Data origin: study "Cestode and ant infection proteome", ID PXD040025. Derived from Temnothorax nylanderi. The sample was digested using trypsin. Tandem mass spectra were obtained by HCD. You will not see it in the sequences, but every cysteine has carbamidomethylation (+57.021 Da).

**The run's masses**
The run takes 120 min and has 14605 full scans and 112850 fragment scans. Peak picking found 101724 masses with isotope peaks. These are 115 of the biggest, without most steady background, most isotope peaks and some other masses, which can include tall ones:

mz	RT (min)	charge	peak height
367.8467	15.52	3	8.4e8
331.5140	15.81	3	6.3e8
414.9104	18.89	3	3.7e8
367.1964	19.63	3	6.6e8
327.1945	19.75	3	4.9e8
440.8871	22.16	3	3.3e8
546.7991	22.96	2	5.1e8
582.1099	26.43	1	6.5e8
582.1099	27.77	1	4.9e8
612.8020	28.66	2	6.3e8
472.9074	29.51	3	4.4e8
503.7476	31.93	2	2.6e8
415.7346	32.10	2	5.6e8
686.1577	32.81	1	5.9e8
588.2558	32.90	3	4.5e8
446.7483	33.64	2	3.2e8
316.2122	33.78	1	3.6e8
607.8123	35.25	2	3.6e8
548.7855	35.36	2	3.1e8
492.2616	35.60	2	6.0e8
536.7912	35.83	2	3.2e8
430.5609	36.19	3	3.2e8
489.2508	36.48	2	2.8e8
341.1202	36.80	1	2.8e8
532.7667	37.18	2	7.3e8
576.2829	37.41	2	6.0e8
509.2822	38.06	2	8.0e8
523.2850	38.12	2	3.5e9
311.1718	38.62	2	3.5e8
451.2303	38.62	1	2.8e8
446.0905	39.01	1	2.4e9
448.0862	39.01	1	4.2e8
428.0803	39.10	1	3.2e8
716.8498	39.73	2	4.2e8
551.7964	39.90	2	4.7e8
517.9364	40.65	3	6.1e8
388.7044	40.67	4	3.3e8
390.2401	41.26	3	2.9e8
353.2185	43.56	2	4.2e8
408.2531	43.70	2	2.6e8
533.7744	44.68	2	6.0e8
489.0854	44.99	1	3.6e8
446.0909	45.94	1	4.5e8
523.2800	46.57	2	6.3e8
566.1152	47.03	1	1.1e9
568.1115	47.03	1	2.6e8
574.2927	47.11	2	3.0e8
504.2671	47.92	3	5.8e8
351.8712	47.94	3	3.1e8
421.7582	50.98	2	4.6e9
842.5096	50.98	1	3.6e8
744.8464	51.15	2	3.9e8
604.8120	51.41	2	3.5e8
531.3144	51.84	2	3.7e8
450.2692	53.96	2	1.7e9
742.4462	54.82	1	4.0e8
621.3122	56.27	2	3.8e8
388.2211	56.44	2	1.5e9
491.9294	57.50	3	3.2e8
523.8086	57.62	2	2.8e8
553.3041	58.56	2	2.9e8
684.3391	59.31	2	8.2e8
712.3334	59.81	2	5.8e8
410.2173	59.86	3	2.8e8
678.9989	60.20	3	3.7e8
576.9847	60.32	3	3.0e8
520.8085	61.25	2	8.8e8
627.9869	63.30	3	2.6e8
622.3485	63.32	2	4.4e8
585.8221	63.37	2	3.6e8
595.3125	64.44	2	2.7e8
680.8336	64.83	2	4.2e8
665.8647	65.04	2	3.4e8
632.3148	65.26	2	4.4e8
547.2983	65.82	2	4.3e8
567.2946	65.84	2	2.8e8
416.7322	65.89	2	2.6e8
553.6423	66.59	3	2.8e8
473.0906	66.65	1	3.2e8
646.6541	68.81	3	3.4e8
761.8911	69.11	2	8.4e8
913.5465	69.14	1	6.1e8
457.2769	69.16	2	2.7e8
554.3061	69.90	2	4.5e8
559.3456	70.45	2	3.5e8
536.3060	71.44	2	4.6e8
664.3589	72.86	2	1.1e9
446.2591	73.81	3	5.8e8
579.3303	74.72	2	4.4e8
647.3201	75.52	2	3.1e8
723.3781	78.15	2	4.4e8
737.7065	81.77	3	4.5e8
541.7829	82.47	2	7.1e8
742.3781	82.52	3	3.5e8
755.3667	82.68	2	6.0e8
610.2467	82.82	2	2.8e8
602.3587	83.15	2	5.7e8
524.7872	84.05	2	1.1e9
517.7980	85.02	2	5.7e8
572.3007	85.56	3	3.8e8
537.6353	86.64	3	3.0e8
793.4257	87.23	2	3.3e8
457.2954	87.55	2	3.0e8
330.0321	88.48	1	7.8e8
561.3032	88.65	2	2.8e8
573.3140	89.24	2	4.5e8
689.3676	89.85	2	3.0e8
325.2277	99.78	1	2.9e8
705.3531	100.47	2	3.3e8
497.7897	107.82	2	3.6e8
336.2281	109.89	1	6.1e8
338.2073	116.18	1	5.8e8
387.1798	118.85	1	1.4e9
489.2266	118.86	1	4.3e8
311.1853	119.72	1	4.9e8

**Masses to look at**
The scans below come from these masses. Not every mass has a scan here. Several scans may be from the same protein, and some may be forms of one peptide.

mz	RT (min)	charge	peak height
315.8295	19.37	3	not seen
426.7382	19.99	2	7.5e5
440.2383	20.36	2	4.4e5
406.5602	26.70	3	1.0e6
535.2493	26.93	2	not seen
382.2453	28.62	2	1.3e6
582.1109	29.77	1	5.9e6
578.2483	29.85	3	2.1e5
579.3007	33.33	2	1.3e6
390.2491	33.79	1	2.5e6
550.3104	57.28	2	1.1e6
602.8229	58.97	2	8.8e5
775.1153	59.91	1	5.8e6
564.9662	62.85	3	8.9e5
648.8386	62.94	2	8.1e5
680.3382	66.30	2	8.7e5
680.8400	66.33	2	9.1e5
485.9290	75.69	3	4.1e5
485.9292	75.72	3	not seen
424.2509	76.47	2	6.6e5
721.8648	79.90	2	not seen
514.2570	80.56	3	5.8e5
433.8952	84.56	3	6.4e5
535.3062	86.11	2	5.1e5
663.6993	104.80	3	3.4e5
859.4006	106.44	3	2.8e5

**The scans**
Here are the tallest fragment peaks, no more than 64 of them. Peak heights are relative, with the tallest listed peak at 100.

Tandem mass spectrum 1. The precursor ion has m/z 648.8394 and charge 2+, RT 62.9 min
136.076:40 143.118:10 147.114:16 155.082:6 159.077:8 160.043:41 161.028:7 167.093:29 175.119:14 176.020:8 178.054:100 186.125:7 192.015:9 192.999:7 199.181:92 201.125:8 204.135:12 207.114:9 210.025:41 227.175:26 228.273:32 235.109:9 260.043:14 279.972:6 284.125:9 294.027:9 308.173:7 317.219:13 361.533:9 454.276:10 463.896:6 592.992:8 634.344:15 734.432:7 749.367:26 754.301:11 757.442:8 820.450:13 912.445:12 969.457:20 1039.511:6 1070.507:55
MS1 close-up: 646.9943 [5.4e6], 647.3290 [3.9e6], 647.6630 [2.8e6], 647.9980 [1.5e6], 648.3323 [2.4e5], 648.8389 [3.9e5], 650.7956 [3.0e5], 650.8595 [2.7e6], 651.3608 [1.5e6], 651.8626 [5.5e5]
Annotation:
mz,ion
147.114,y1
204.135,y2
317.219,y3
634.344,y6
749.367,y7
912.445,y8
969.457,y9
1070.507,y10
227.175,b2
186.125,y2-H2O
199.181,a2
159.077,int(TG)
136.076,Imm-Y
Top candidate: LITGYDTTDLGK
Certainty: 0.99

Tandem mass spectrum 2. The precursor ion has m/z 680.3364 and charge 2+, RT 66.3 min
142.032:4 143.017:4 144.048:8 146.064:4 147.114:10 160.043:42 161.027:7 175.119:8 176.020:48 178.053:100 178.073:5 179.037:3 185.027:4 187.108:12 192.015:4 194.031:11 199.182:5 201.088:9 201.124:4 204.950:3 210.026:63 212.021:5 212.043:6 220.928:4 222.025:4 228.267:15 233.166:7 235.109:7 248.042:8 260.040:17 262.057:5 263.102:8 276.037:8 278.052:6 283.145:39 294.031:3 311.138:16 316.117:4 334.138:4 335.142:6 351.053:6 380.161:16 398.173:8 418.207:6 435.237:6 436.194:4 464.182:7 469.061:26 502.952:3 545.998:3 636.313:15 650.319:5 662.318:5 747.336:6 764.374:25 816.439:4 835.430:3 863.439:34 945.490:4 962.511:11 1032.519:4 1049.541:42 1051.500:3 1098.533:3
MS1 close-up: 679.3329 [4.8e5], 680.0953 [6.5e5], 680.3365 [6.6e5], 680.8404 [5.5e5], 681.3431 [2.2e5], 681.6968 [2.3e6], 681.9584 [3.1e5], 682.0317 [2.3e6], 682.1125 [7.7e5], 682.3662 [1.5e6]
Annotation:
mz,ion
175.119,y1
435.237,y3
636.313,y5
764.374,y6
863.439,y7
962.511,y8
1049.541,y9
311.138,b2
398.173,b3
418.207,y3-NH3
945.490,y8-NH3
1032.519,y9-NH3
380.161,b3-H2O
283.145,a2
Top candidate: YFSVVQSNPYR
Certainty: 0.99

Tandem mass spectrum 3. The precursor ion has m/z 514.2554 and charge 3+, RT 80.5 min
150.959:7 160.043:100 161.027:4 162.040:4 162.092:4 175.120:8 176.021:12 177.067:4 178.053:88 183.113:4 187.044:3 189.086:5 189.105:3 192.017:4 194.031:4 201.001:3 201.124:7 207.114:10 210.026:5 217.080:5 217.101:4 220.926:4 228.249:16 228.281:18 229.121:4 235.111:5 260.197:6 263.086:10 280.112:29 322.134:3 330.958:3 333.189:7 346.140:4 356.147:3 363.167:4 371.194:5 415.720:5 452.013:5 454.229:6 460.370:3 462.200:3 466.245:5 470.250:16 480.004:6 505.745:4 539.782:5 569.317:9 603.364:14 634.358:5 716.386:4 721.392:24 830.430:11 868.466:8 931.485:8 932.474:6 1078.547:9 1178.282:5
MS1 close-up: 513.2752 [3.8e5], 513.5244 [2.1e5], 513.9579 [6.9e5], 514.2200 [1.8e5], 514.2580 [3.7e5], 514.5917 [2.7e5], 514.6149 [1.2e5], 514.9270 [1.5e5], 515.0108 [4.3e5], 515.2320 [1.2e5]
Annotation:
mz,ion
175.120,y1
333.189,y3
470.250,y4
569.317,y5
716.386,y6
830.430,y7
415.720,y7^2+
931.485,y8
466.245,y8^2+
1078.547,y9
539.782,y9^2+
235.111,b2
217.101,b2-H2O
346.140,b3-H2O
207.114,a2
Top candidate: FSEVFTNFVHSAR
Certainty: 0.99

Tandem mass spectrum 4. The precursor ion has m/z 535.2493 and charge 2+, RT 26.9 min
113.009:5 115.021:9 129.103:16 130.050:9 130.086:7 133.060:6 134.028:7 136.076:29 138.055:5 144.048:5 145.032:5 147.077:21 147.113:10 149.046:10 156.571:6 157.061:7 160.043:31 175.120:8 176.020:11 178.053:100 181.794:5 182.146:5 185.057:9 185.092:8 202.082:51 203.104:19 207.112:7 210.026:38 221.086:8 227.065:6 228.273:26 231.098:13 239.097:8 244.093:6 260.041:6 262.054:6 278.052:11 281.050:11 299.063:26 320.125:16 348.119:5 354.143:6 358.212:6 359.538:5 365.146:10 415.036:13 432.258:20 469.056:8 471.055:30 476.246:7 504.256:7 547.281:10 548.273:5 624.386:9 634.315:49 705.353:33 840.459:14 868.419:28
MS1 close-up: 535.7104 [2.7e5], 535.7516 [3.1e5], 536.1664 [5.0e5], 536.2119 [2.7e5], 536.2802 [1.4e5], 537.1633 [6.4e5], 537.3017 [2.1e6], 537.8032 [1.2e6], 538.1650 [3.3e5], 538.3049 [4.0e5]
Annotation:
mz,ion
175.120,y1
432.258,y4
547.281,y5
634.315,y6
705.353,y7
868.419,y8
202.082,b2
365.146,b3
358.212,y3-NH3
185.057,b2-NH3
348.119,b3-NH3
136.076,Imm-Y
Top candidate: SNYASDGSIR
Certainty: 0.99

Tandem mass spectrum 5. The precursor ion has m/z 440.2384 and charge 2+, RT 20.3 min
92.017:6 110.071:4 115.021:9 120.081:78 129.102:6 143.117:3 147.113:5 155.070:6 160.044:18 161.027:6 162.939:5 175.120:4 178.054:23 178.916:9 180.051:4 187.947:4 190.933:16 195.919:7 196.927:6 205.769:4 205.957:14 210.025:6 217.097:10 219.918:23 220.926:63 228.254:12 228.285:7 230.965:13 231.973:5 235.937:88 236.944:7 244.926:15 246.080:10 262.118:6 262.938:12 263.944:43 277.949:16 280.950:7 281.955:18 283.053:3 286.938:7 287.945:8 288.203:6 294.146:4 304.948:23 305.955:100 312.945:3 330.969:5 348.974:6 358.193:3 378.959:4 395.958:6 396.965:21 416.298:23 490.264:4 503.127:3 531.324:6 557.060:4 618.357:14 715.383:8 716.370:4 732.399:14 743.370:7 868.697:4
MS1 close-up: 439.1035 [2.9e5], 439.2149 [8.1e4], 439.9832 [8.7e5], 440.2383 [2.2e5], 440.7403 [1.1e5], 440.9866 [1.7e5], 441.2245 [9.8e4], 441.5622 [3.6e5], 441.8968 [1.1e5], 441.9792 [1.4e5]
Annotation:
mz,ion
147.113,y1
416.298,y3
531.324,y4
618.357,y5
732.399,y6
262.118,b2
129.102,y1-H2O
358.193,y6-NH3^2+
120.081,Imm-F
Top candidate: FNSDIRK
Certainty: 0.80
Could also be: anything else (prob. 0.20)

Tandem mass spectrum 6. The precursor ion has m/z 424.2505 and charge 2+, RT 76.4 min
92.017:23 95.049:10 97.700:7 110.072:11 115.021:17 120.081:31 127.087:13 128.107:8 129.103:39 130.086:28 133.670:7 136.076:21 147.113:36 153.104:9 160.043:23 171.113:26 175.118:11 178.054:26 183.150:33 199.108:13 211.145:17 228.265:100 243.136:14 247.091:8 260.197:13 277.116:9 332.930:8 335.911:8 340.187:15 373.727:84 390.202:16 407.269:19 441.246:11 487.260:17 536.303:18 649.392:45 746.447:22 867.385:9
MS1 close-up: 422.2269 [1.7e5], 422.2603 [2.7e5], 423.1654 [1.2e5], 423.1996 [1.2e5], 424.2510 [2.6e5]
Annotation:
mz,ion
147.113,y1
260.197,y2
407.269,y3
536.303,y4
649.392,y5
746.447,y6
373.727,y6^2+
199.108,b2
129.103,y1-H2O
130.086,y1-NH3
171.113,a2
183.150,int(PL-CO)
211.145,int(PL)
243.136,int(LE)
340.187,int(PLE)
390.202,int(LEF)
487.260,int(PLEF)
120.081,Imm-F
Top candidate: TPLEFLK
Certainty: 0.99

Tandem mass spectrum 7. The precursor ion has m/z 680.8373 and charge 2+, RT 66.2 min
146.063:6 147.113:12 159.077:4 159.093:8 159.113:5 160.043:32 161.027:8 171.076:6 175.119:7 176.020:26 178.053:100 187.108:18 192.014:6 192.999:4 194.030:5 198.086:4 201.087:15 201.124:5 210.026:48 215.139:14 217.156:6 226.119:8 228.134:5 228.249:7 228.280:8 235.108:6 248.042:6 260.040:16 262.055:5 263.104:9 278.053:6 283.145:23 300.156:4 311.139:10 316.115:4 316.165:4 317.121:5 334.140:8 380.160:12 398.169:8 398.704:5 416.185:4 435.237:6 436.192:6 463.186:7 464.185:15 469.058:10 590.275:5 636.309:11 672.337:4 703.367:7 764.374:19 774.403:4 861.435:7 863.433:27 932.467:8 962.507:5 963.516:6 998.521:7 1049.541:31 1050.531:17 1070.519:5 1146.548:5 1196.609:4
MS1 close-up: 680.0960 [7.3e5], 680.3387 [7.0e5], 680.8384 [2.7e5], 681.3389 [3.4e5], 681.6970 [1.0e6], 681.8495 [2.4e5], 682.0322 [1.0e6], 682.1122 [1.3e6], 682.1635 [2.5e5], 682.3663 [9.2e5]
Annotation:
mz,ion
175.119,y1
435.237,y3
636.309,y5
764.374,y6
863.433,y7
962.507,y8
1049.541,y9
1196.609,y10
311.139,b2
398.169,b3
380.160,b3-H2O
283.145,a2
963.516,y8 isotope
Top candidate: YFSVVQSNPYR picked at isotope +1
Certainty: 0.90

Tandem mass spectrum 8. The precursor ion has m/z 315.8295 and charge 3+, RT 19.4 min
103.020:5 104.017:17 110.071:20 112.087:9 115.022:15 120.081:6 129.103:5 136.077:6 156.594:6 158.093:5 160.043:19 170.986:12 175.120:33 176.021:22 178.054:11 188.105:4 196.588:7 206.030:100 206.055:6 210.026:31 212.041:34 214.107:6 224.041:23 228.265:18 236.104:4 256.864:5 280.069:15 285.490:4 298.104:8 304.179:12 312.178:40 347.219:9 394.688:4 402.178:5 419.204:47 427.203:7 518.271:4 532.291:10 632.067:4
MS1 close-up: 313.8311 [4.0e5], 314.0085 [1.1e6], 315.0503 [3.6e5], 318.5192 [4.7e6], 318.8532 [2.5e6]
Annotation:
mz,ion
175.120,y1
312.178,y2
156.594,y2^2+
427.203,y3
214.107,y3^2+
394.688,y6^2+
304.179,b2
419.204,b3
518.271,b4
158.093,y1-NH3
402.178,b3-NH3
110.071,Imm-H
112.087,Imm-R-NH3
120.081,Imm-F
Top candidate: RFDVDHR picked at isotope +1
Certainty: 0.99

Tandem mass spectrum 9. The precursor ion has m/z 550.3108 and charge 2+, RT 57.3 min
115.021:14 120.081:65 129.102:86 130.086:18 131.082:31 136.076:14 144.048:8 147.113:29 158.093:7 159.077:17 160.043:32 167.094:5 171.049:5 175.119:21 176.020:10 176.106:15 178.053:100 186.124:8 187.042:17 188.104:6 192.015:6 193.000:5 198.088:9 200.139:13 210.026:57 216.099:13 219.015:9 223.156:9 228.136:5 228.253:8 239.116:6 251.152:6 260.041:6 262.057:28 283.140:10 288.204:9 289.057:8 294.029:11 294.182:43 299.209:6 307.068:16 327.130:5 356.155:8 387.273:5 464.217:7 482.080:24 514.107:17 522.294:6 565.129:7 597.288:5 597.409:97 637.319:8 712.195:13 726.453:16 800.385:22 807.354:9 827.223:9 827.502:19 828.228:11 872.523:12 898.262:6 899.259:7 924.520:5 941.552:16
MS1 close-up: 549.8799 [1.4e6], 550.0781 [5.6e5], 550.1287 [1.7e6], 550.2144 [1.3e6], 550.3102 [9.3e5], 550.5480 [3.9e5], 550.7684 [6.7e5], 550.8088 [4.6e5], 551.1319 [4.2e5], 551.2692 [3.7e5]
Annotation:
mz,ion
175.119,y1
288.204,y2
387.273,y3
597.409,y5
299.209,y5^2+
726.453,y6
827.502,y7
941.552,y8
159.077,b2
158.093,y1-NH3
924.520,y8-NH3
356.155,b4-H2O
131.082,a2
Top candidate: SANTEPLVLR
Certainty: 0.99

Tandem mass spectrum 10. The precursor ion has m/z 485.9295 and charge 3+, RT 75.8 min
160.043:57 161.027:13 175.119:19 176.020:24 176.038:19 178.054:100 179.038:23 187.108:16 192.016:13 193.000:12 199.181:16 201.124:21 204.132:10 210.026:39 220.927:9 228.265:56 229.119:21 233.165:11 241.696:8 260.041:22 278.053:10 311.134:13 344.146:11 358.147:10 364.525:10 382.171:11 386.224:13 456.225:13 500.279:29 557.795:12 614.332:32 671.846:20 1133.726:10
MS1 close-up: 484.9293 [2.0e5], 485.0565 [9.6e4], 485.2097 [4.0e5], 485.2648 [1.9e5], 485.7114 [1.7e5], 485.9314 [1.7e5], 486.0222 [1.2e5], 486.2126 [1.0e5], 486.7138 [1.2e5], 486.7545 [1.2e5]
Annotation:
mz,ion
175.119,y1
386.224,y6^2+
500.279,y8^2+
557.795,y9^2+
614.332,y10^2+
671.846,y11^2+
229.119,b2
201.124,a2
344.146,int(DLD)
Top candidate: LDLDVEGFVHRR
Certainty: 0.98

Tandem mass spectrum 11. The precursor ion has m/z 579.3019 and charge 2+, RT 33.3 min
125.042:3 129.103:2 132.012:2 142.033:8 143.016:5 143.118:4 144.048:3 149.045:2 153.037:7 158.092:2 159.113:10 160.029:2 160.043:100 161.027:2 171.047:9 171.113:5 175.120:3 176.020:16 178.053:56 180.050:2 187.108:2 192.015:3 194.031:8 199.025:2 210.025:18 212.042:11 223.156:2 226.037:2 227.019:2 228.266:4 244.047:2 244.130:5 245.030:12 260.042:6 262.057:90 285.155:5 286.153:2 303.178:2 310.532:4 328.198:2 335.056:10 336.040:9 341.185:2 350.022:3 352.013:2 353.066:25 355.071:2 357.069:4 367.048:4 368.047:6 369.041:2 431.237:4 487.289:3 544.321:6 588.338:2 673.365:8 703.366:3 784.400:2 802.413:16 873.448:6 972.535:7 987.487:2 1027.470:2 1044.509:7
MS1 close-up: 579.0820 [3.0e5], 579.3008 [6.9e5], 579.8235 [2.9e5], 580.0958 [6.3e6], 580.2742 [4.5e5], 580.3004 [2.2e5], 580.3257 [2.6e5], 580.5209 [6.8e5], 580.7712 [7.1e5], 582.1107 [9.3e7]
Annotation:
mz,ion
175.120,y1
303.178,y2
431.237,y3
544.321,y4
673.365,y5
802.413,y6
873.448,y7
987.487,y8
1044.509,y9
171.113,b2
285.155,b3
158.092,y1-NH3
286.153,y2-NH3
784.400,y6-H2O
143.118,a2
Top candidate: LGNAEELQQR
Certainty: 0.90
Probably mixed in: SVGIVDTPDKK, 2+, precursor 579.82. Ions: b2 187.108, b3 244.130, y4 487.289, y5 588.338, y6 703.366, y9 972.535

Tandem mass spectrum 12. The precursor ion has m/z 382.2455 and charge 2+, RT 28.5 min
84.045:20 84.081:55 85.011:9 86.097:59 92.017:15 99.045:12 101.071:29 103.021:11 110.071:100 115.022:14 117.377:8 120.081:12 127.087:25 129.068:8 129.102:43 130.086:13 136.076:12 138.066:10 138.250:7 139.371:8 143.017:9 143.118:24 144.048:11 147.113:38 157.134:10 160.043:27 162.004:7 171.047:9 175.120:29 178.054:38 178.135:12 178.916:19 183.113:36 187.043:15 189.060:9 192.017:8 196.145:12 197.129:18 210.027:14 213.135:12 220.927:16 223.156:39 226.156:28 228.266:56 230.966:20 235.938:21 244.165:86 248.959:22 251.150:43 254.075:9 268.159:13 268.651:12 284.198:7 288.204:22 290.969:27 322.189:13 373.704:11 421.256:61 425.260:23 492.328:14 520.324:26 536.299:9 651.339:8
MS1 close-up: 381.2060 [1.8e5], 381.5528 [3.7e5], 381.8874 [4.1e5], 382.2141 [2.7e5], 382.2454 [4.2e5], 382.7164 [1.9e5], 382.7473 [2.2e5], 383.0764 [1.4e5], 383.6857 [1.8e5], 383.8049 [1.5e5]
Annotation:
mz,ion
147.113,y1
244.165,y2
251.150,b2
322.189,b3
421.256,b4
520.324,b5
129.102,y1-H2O
130.086,y1-NH3
226.156,y2-H2O
223.156,a2
492.328,a5
284.198,int(LAV)
84.081,Imm-K-NH3
86.097,Imm-L/I
110.071,Imm-H
Top candidate: HLAVVPK
Certainty: 0.98

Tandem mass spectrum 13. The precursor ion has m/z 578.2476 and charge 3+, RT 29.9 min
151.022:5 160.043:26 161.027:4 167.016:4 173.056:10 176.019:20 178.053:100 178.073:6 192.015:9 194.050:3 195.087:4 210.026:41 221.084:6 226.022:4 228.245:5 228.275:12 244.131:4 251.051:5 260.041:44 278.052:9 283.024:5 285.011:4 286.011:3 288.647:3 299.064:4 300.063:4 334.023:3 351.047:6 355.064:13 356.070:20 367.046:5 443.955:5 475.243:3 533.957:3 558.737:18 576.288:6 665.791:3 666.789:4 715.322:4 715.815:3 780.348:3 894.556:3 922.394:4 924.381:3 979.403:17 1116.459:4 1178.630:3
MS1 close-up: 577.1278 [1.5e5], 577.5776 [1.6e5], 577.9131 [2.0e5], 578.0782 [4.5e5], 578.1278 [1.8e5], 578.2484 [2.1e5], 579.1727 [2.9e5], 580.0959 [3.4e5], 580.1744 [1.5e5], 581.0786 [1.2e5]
Annotation:
mz,ion
475.243,y3
576.288,y4
288.647,y4^2+
922.394,y7
979.403,y8
1116.459,y9
558.737,y9^2+
665.791,y11^2+
715.322,y12^2+
173.056,b2
Top candidate: GDEVDVHGACDTHYR picked at isotope +2
Certainty: 0.99

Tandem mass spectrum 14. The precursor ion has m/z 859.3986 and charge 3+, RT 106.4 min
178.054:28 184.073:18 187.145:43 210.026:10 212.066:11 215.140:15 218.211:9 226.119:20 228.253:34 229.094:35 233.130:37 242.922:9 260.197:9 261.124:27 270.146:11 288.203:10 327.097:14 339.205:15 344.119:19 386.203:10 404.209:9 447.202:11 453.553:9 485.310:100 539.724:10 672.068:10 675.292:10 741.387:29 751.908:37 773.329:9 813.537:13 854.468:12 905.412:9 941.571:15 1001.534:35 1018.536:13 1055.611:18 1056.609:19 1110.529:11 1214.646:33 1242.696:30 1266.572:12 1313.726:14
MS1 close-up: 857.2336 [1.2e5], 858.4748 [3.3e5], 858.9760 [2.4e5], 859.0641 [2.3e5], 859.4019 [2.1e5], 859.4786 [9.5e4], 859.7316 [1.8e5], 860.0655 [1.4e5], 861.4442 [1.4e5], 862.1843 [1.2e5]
Annotation:
mz,ion
404.209,y3
741.387,y6
854.468,y7
1001.534,y8
1214.646,y10
1313.726,y11
229.094,b2
344.119,b3
386.203,y3-H2O
212.066,b2-NH3
327.097,b3-NH3
Top candidate: NNDADCSNLEEVNVFLSHLEQK picked at isotope +1
Certainty: 0.90

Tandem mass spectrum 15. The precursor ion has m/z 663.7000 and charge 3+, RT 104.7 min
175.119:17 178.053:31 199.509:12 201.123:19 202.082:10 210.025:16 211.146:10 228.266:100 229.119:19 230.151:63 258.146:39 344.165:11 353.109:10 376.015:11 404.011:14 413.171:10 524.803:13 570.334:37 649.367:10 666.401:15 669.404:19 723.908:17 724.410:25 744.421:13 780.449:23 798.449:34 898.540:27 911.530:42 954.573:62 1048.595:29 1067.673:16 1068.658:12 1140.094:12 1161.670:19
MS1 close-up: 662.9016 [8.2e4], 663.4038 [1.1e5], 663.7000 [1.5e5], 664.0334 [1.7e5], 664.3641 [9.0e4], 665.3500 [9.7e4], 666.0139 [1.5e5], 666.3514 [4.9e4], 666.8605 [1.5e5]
Annotation:
mz,ion
175.119,y1
570.334,y5
669.404,y6
798.449,y7
911.530,y8
1048.595,y9
524.803,y9^2+
1161.670,y10
666.401,y12^2+
723.908,y13^2+
780.449,y14^2+
229.119,b2
413.171,b4-NH3
201.123,a2
724.410,y13^2+ isotope
Top candidate: LDSNLDGILHIEVPLNAR
Certainty: 0.99

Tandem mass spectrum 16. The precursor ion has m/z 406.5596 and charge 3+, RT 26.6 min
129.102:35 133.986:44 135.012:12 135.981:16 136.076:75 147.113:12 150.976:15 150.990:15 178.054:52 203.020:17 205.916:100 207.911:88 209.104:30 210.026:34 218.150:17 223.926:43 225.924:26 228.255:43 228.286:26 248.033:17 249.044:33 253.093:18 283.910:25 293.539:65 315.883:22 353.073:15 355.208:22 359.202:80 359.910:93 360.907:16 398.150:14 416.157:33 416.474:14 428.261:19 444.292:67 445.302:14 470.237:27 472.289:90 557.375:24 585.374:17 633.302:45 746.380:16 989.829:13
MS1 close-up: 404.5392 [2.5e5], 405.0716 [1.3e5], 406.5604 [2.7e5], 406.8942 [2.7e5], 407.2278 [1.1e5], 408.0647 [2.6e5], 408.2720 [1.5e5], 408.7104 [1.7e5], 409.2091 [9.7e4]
Annotation:
mz,ion
147.113,y1
218.150,y2
355.208,y3
470.237,y4
633.302,y5
746.380,y6
359.202,b3
472.289,b4
585.374,b5
129.102,y1-H2O
444.292,a4
557.375,a5
416.157,int(YDH)
136.076,Imm-Y
Top candidate: RTTLLYDHAK
Certainty: 0.99

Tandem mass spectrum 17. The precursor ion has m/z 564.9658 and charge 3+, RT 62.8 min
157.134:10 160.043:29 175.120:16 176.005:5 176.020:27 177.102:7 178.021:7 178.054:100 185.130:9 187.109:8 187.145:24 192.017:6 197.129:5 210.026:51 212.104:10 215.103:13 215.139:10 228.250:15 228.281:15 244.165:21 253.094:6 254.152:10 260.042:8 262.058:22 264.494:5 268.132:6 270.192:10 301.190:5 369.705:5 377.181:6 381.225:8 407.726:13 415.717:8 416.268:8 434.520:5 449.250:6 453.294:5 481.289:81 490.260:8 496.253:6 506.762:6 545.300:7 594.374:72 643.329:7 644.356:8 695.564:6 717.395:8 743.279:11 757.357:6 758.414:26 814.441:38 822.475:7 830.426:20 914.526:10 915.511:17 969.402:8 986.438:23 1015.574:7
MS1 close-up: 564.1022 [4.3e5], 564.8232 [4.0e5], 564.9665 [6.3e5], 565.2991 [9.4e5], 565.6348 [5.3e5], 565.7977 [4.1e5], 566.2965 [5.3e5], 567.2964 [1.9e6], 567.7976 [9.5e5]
Annotation:
mz,ion
244.165,y2
381.225,y3
496.253,y4
643.329,y5
757.357,y6
986.438,y8
270.192,b2
481.289,b4
594.374,b5
822.475,b7
969.402,y8-NH3
175.120,b3-H2O^2+
453.294,a4
Top candidate: RLPNIIDNNFDHPK
Certainty: 0.99

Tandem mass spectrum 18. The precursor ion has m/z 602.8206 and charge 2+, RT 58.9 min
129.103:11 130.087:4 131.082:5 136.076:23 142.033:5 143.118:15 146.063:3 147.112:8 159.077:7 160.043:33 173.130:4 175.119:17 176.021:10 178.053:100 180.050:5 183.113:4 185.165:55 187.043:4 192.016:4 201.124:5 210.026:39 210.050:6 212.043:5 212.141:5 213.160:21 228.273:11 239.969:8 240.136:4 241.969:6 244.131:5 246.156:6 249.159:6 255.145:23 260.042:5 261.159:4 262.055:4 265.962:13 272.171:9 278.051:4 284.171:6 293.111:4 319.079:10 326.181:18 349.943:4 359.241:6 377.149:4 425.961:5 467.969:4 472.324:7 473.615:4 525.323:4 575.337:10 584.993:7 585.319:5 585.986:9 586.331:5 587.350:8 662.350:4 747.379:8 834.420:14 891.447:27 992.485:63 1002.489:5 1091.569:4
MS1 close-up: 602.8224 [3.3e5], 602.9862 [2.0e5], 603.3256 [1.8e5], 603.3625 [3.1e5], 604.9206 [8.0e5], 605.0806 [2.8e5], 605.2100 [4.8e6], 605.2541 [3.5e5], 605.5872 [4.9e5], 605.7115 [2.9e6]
Annotation:
mz,ion
175.119,y1
246.156,y2
359.241,y3
472.324,y4
587.350,y5
747.379,y6
834.420,y7
891.447,y8
992.485,y9
1091.569,y10
213.160,b2
185.165,a2
Top candidate: LVTGSCDLIAR
Certainty: 0.99

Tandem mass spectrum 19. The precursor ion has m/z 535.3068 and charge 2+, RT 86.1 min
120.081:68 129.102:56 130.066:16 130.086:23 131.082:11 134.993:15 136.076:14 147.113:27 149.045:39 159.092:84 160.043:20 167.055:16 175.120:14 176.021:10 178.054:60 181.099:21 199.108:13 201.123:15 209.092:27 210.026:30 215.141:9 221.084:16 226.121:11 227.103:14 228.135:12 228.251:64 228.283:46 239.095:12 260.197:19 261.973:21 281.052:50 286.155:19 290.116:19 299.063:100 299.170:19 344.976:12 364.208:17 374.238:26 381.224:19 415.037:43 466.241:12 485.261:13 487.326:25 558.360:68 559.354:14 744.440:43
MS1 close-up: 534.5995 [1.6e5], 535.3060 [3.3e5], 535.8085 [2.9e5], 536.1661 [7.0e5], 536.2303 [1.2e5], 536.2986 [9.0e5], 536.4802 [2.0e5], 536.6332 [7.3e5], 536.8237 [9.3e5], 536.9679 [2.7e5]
Annotation:
mz,ion
147.113,y1
260.197,y2
374.238,y3
487.326,y4
558.360,y5
744.440,y6
227.103,b2
129.102,y1-H2O
130.086,y1-NH3
364.208,y6-NH3^2+
209.092,b2-H2O
199.108,a2
299.170,int(ALN)
159.092,Imm-W
Top candidate: EPVWALNIK
Certainty: 0.99

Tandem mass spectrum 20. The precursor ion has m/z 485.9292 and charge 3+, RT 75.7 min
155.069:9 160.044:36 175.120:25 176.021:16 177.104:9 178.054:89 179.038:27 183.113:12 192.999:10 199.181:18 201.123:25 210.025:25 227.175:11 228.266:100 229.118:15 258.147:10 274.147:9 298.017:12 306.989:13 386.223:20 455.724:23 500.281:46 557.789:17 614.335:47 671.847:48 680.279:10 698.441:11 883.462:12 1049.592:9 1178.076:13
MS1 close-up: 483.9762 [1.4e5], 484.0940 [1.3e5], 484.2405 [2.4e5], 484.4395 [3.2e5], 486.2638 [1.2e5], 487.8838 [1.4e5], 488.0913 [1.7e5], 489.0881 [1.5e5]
Same precursor as scan 10 and at about the same time. Shared peaks include that scan's b2, y1, y6^2+, y8^2+, y9^2+, y10^2+ and y11^2+.
Annotation:
mz,ion
175.120,y1
386.223,y6^2+
500.281,y8^2+
557.789,y9^2+
614.335,y10^2+
671.847,y11^2+
229.118,b2
883.462,y7-NH3
201.123,a2
Top candidate: LDLDVEGFVHRR
Certainty: 0.99

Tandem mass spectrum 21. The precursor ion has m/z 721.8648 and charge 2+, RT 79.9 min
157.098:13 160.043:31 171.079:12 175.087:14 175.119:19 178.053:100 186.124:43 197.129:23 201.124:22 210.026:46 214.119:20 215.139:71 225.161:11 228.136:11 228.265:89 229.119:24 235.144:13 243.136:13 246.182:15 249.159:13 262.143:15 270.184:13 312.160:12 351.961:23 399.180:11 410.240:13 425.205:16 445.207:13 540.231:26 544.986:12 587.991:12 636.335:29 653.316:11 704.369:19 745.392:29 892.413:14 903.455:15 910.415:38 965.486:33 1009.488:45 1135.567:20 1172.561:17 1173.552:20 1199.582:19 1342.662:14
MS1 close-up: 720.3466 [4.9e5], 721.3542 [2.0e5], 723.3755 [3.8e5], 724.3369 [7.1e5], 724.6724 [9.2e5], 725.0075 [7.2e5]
Annotation:
mz,ion
262.143,y2
425.205,y3
540.231,y4
653.316,y5
910.415,y7
1009.488,y8
1172.561,y9
1342.662,y11
157.098,b2
270.184,b3
892.413,y7-H2O
Top candidate: VGLYVEQLDYDK picked at isotope +1
Certainty: 0.99

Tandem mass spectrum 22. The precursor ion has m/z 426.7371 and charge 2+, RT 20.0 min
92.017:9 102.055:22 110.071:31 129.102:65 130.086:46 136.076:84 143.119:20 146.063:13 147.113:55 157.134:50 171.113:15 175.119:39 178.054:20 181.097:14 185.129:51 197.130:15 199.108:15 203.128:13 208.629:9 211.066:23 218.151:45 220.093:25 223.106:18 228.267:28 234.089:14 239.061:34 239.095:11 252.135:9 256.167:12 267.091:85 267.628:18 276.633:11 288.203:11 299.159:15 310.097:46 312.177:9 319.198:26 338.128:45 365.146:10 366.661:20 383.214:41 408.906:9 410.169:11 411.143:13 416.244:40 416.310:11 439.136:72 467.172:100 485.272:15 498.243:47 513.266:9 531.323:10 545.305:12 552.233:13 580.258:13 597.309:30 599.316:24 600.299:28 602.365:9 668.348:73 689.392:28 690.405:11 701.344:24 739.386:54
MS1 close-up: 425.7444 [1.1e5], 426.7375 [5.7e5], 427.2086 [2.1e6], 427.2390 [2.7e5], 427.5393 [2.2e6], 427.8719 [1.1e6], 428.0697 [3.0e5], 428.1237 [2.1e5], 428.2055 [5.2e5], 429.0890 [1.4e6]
Annotation:
mz,ion
175.119,y1
312.177,y2
383.214,y3
498.243,y4
597.309,y5
299.159,y5^2+
668.348,y6
739.386,y7
185.129,b2
256.167,b3
157.134,a2
110.071,Imm-H
Top candidate: IAAVDAHR
Certainty: 0.99

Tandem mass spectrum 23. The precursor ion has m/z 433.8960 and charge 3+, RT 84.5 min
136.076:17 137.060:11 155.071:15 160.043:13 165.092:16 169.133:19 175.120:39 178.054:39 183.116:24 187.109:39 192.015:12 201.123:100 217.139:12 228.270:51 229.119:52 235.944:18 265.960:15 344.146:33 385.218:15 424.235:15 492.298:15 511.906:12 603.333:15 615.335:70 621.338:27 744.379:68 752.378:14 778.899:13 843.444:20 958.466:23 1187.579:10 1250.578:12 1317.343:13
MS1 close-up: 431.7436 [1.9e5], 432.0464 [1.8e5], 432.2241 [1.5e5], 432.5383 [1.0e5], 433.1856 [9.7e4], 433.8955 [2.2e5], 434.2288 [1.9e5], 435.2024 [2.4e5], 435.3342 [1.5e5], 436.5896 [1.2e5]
Annotation:
mz,ion
175.120,y1
615.335,y5
744.379,y6
843.444,y7
958.466,y8
229.119,b2
201.123,a2
344.146,int(DLD)
Top candidate: LDLDVEGFVHR
Certainty: 0.95

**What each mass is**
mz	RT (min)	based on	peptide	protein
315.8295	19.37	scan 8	RFDVDHR picked at isotope +1	Apolipophorin (A0A4S2JTE9)
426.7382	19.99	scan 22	IAAVDAHR	Apolipophorin (A0A4S2JTE9)
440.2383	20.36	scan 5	FNSDIRK (uncertain)	Apolipophorin (A0A4S2JTE9), if the peptide is right
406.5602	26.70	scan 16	RTTLLYDHAK	Apolipophorin (A0A4S2JTE9)
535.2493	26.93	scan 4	SNYASDGSIR	Apolipophorin (A0A4S2JTE9)
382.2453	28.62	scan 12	HLAVVPK	Apolipophorin (A0A4S2JTE9)
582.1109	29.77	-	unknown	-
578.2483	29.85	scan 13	GDEVDVHGACDTHYR picked at isotope +2	Apolipophorin (A0A4S2JTE9)
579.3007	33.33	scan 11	LGNAEELQQR	Apolipophorin (A0A4S2JTE9)
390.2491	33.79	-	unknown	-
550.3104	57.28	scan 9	SANTEPLVLR	Apolipophorin (A0A4S2JTE9)
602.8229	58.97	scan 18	LVTGSCDLIAR	Apolipophorin (A0A4S2JTE9)
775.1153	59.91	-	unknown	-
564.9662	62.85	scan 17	RLPNIIDNNFDHPK	Apolipophorin (A0A4S2JTE9)
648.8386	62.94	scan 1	LITGYDTTDLGK	Apolipophorin (A0A4S2JTE9)
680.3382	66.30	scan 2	YFSVVQSNPYR	Apolipophorin (A0A4S2JTE9)
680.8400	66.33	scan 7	YFSVVQSNPYR picked at isotope +1	Apolipophorin (A0A4S2JTE9)
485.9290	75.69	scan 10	LDLDVEGFVHRR	Apolipophorin (A0A4S2JTE9)
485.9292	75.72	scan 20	LDLDVEGFVHRR	Apolipophorin (A0A4S2JTE9)
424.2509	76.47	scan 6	TPLEFLK	Apolipophorin (A0A4S2JTE9)
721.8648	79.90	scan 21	VGLYVEQLDYDK picked at isotope +1	Apolipophorin (A0A4S2JTE9)
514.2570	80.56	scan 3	FSEVFTNFVHSAR	Apolipophorin (A0A4S2JTE9)
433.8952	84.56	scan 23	LDLDVEGFVHR	Apolipophorin (A0A4S2JTE9)
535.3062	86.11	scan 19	EPVWALNIK	Apolipophorin (A0A4S2JTE9)
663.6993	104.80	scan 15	LDSNLDGILHIEVPLNAR	Apolipophorin (A0A4S2JTE9)
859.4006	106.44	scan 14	NNDADCSNLEEVNVFLSHLEQK picked at isotope +1	Apolipophorin (A0A4S2JTE9)

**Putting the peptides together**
- Scans 1, 2, 3, 4, 6, 7, 8, 9, 10, 11, 12, 13, 14, 15, 16, 17, 18, 19, 20, 21, 22 and 23: 20 peptides of Apolipophorin (DBV15_05289, A0A4S2JTE9, Temnothorax longispinosus). These scans cover residues 148-156, 169-190, 216-226, 321-330, 352-374, 479-500, 556-563, 768-781, 979-985, 1452-1463, 1579-1589, 2101-2107, 2333-2342, 2464-2475, 2567-2576, 2724-2741 and 3049-3060 of its 4209 residues. Scan 5 may belong here too.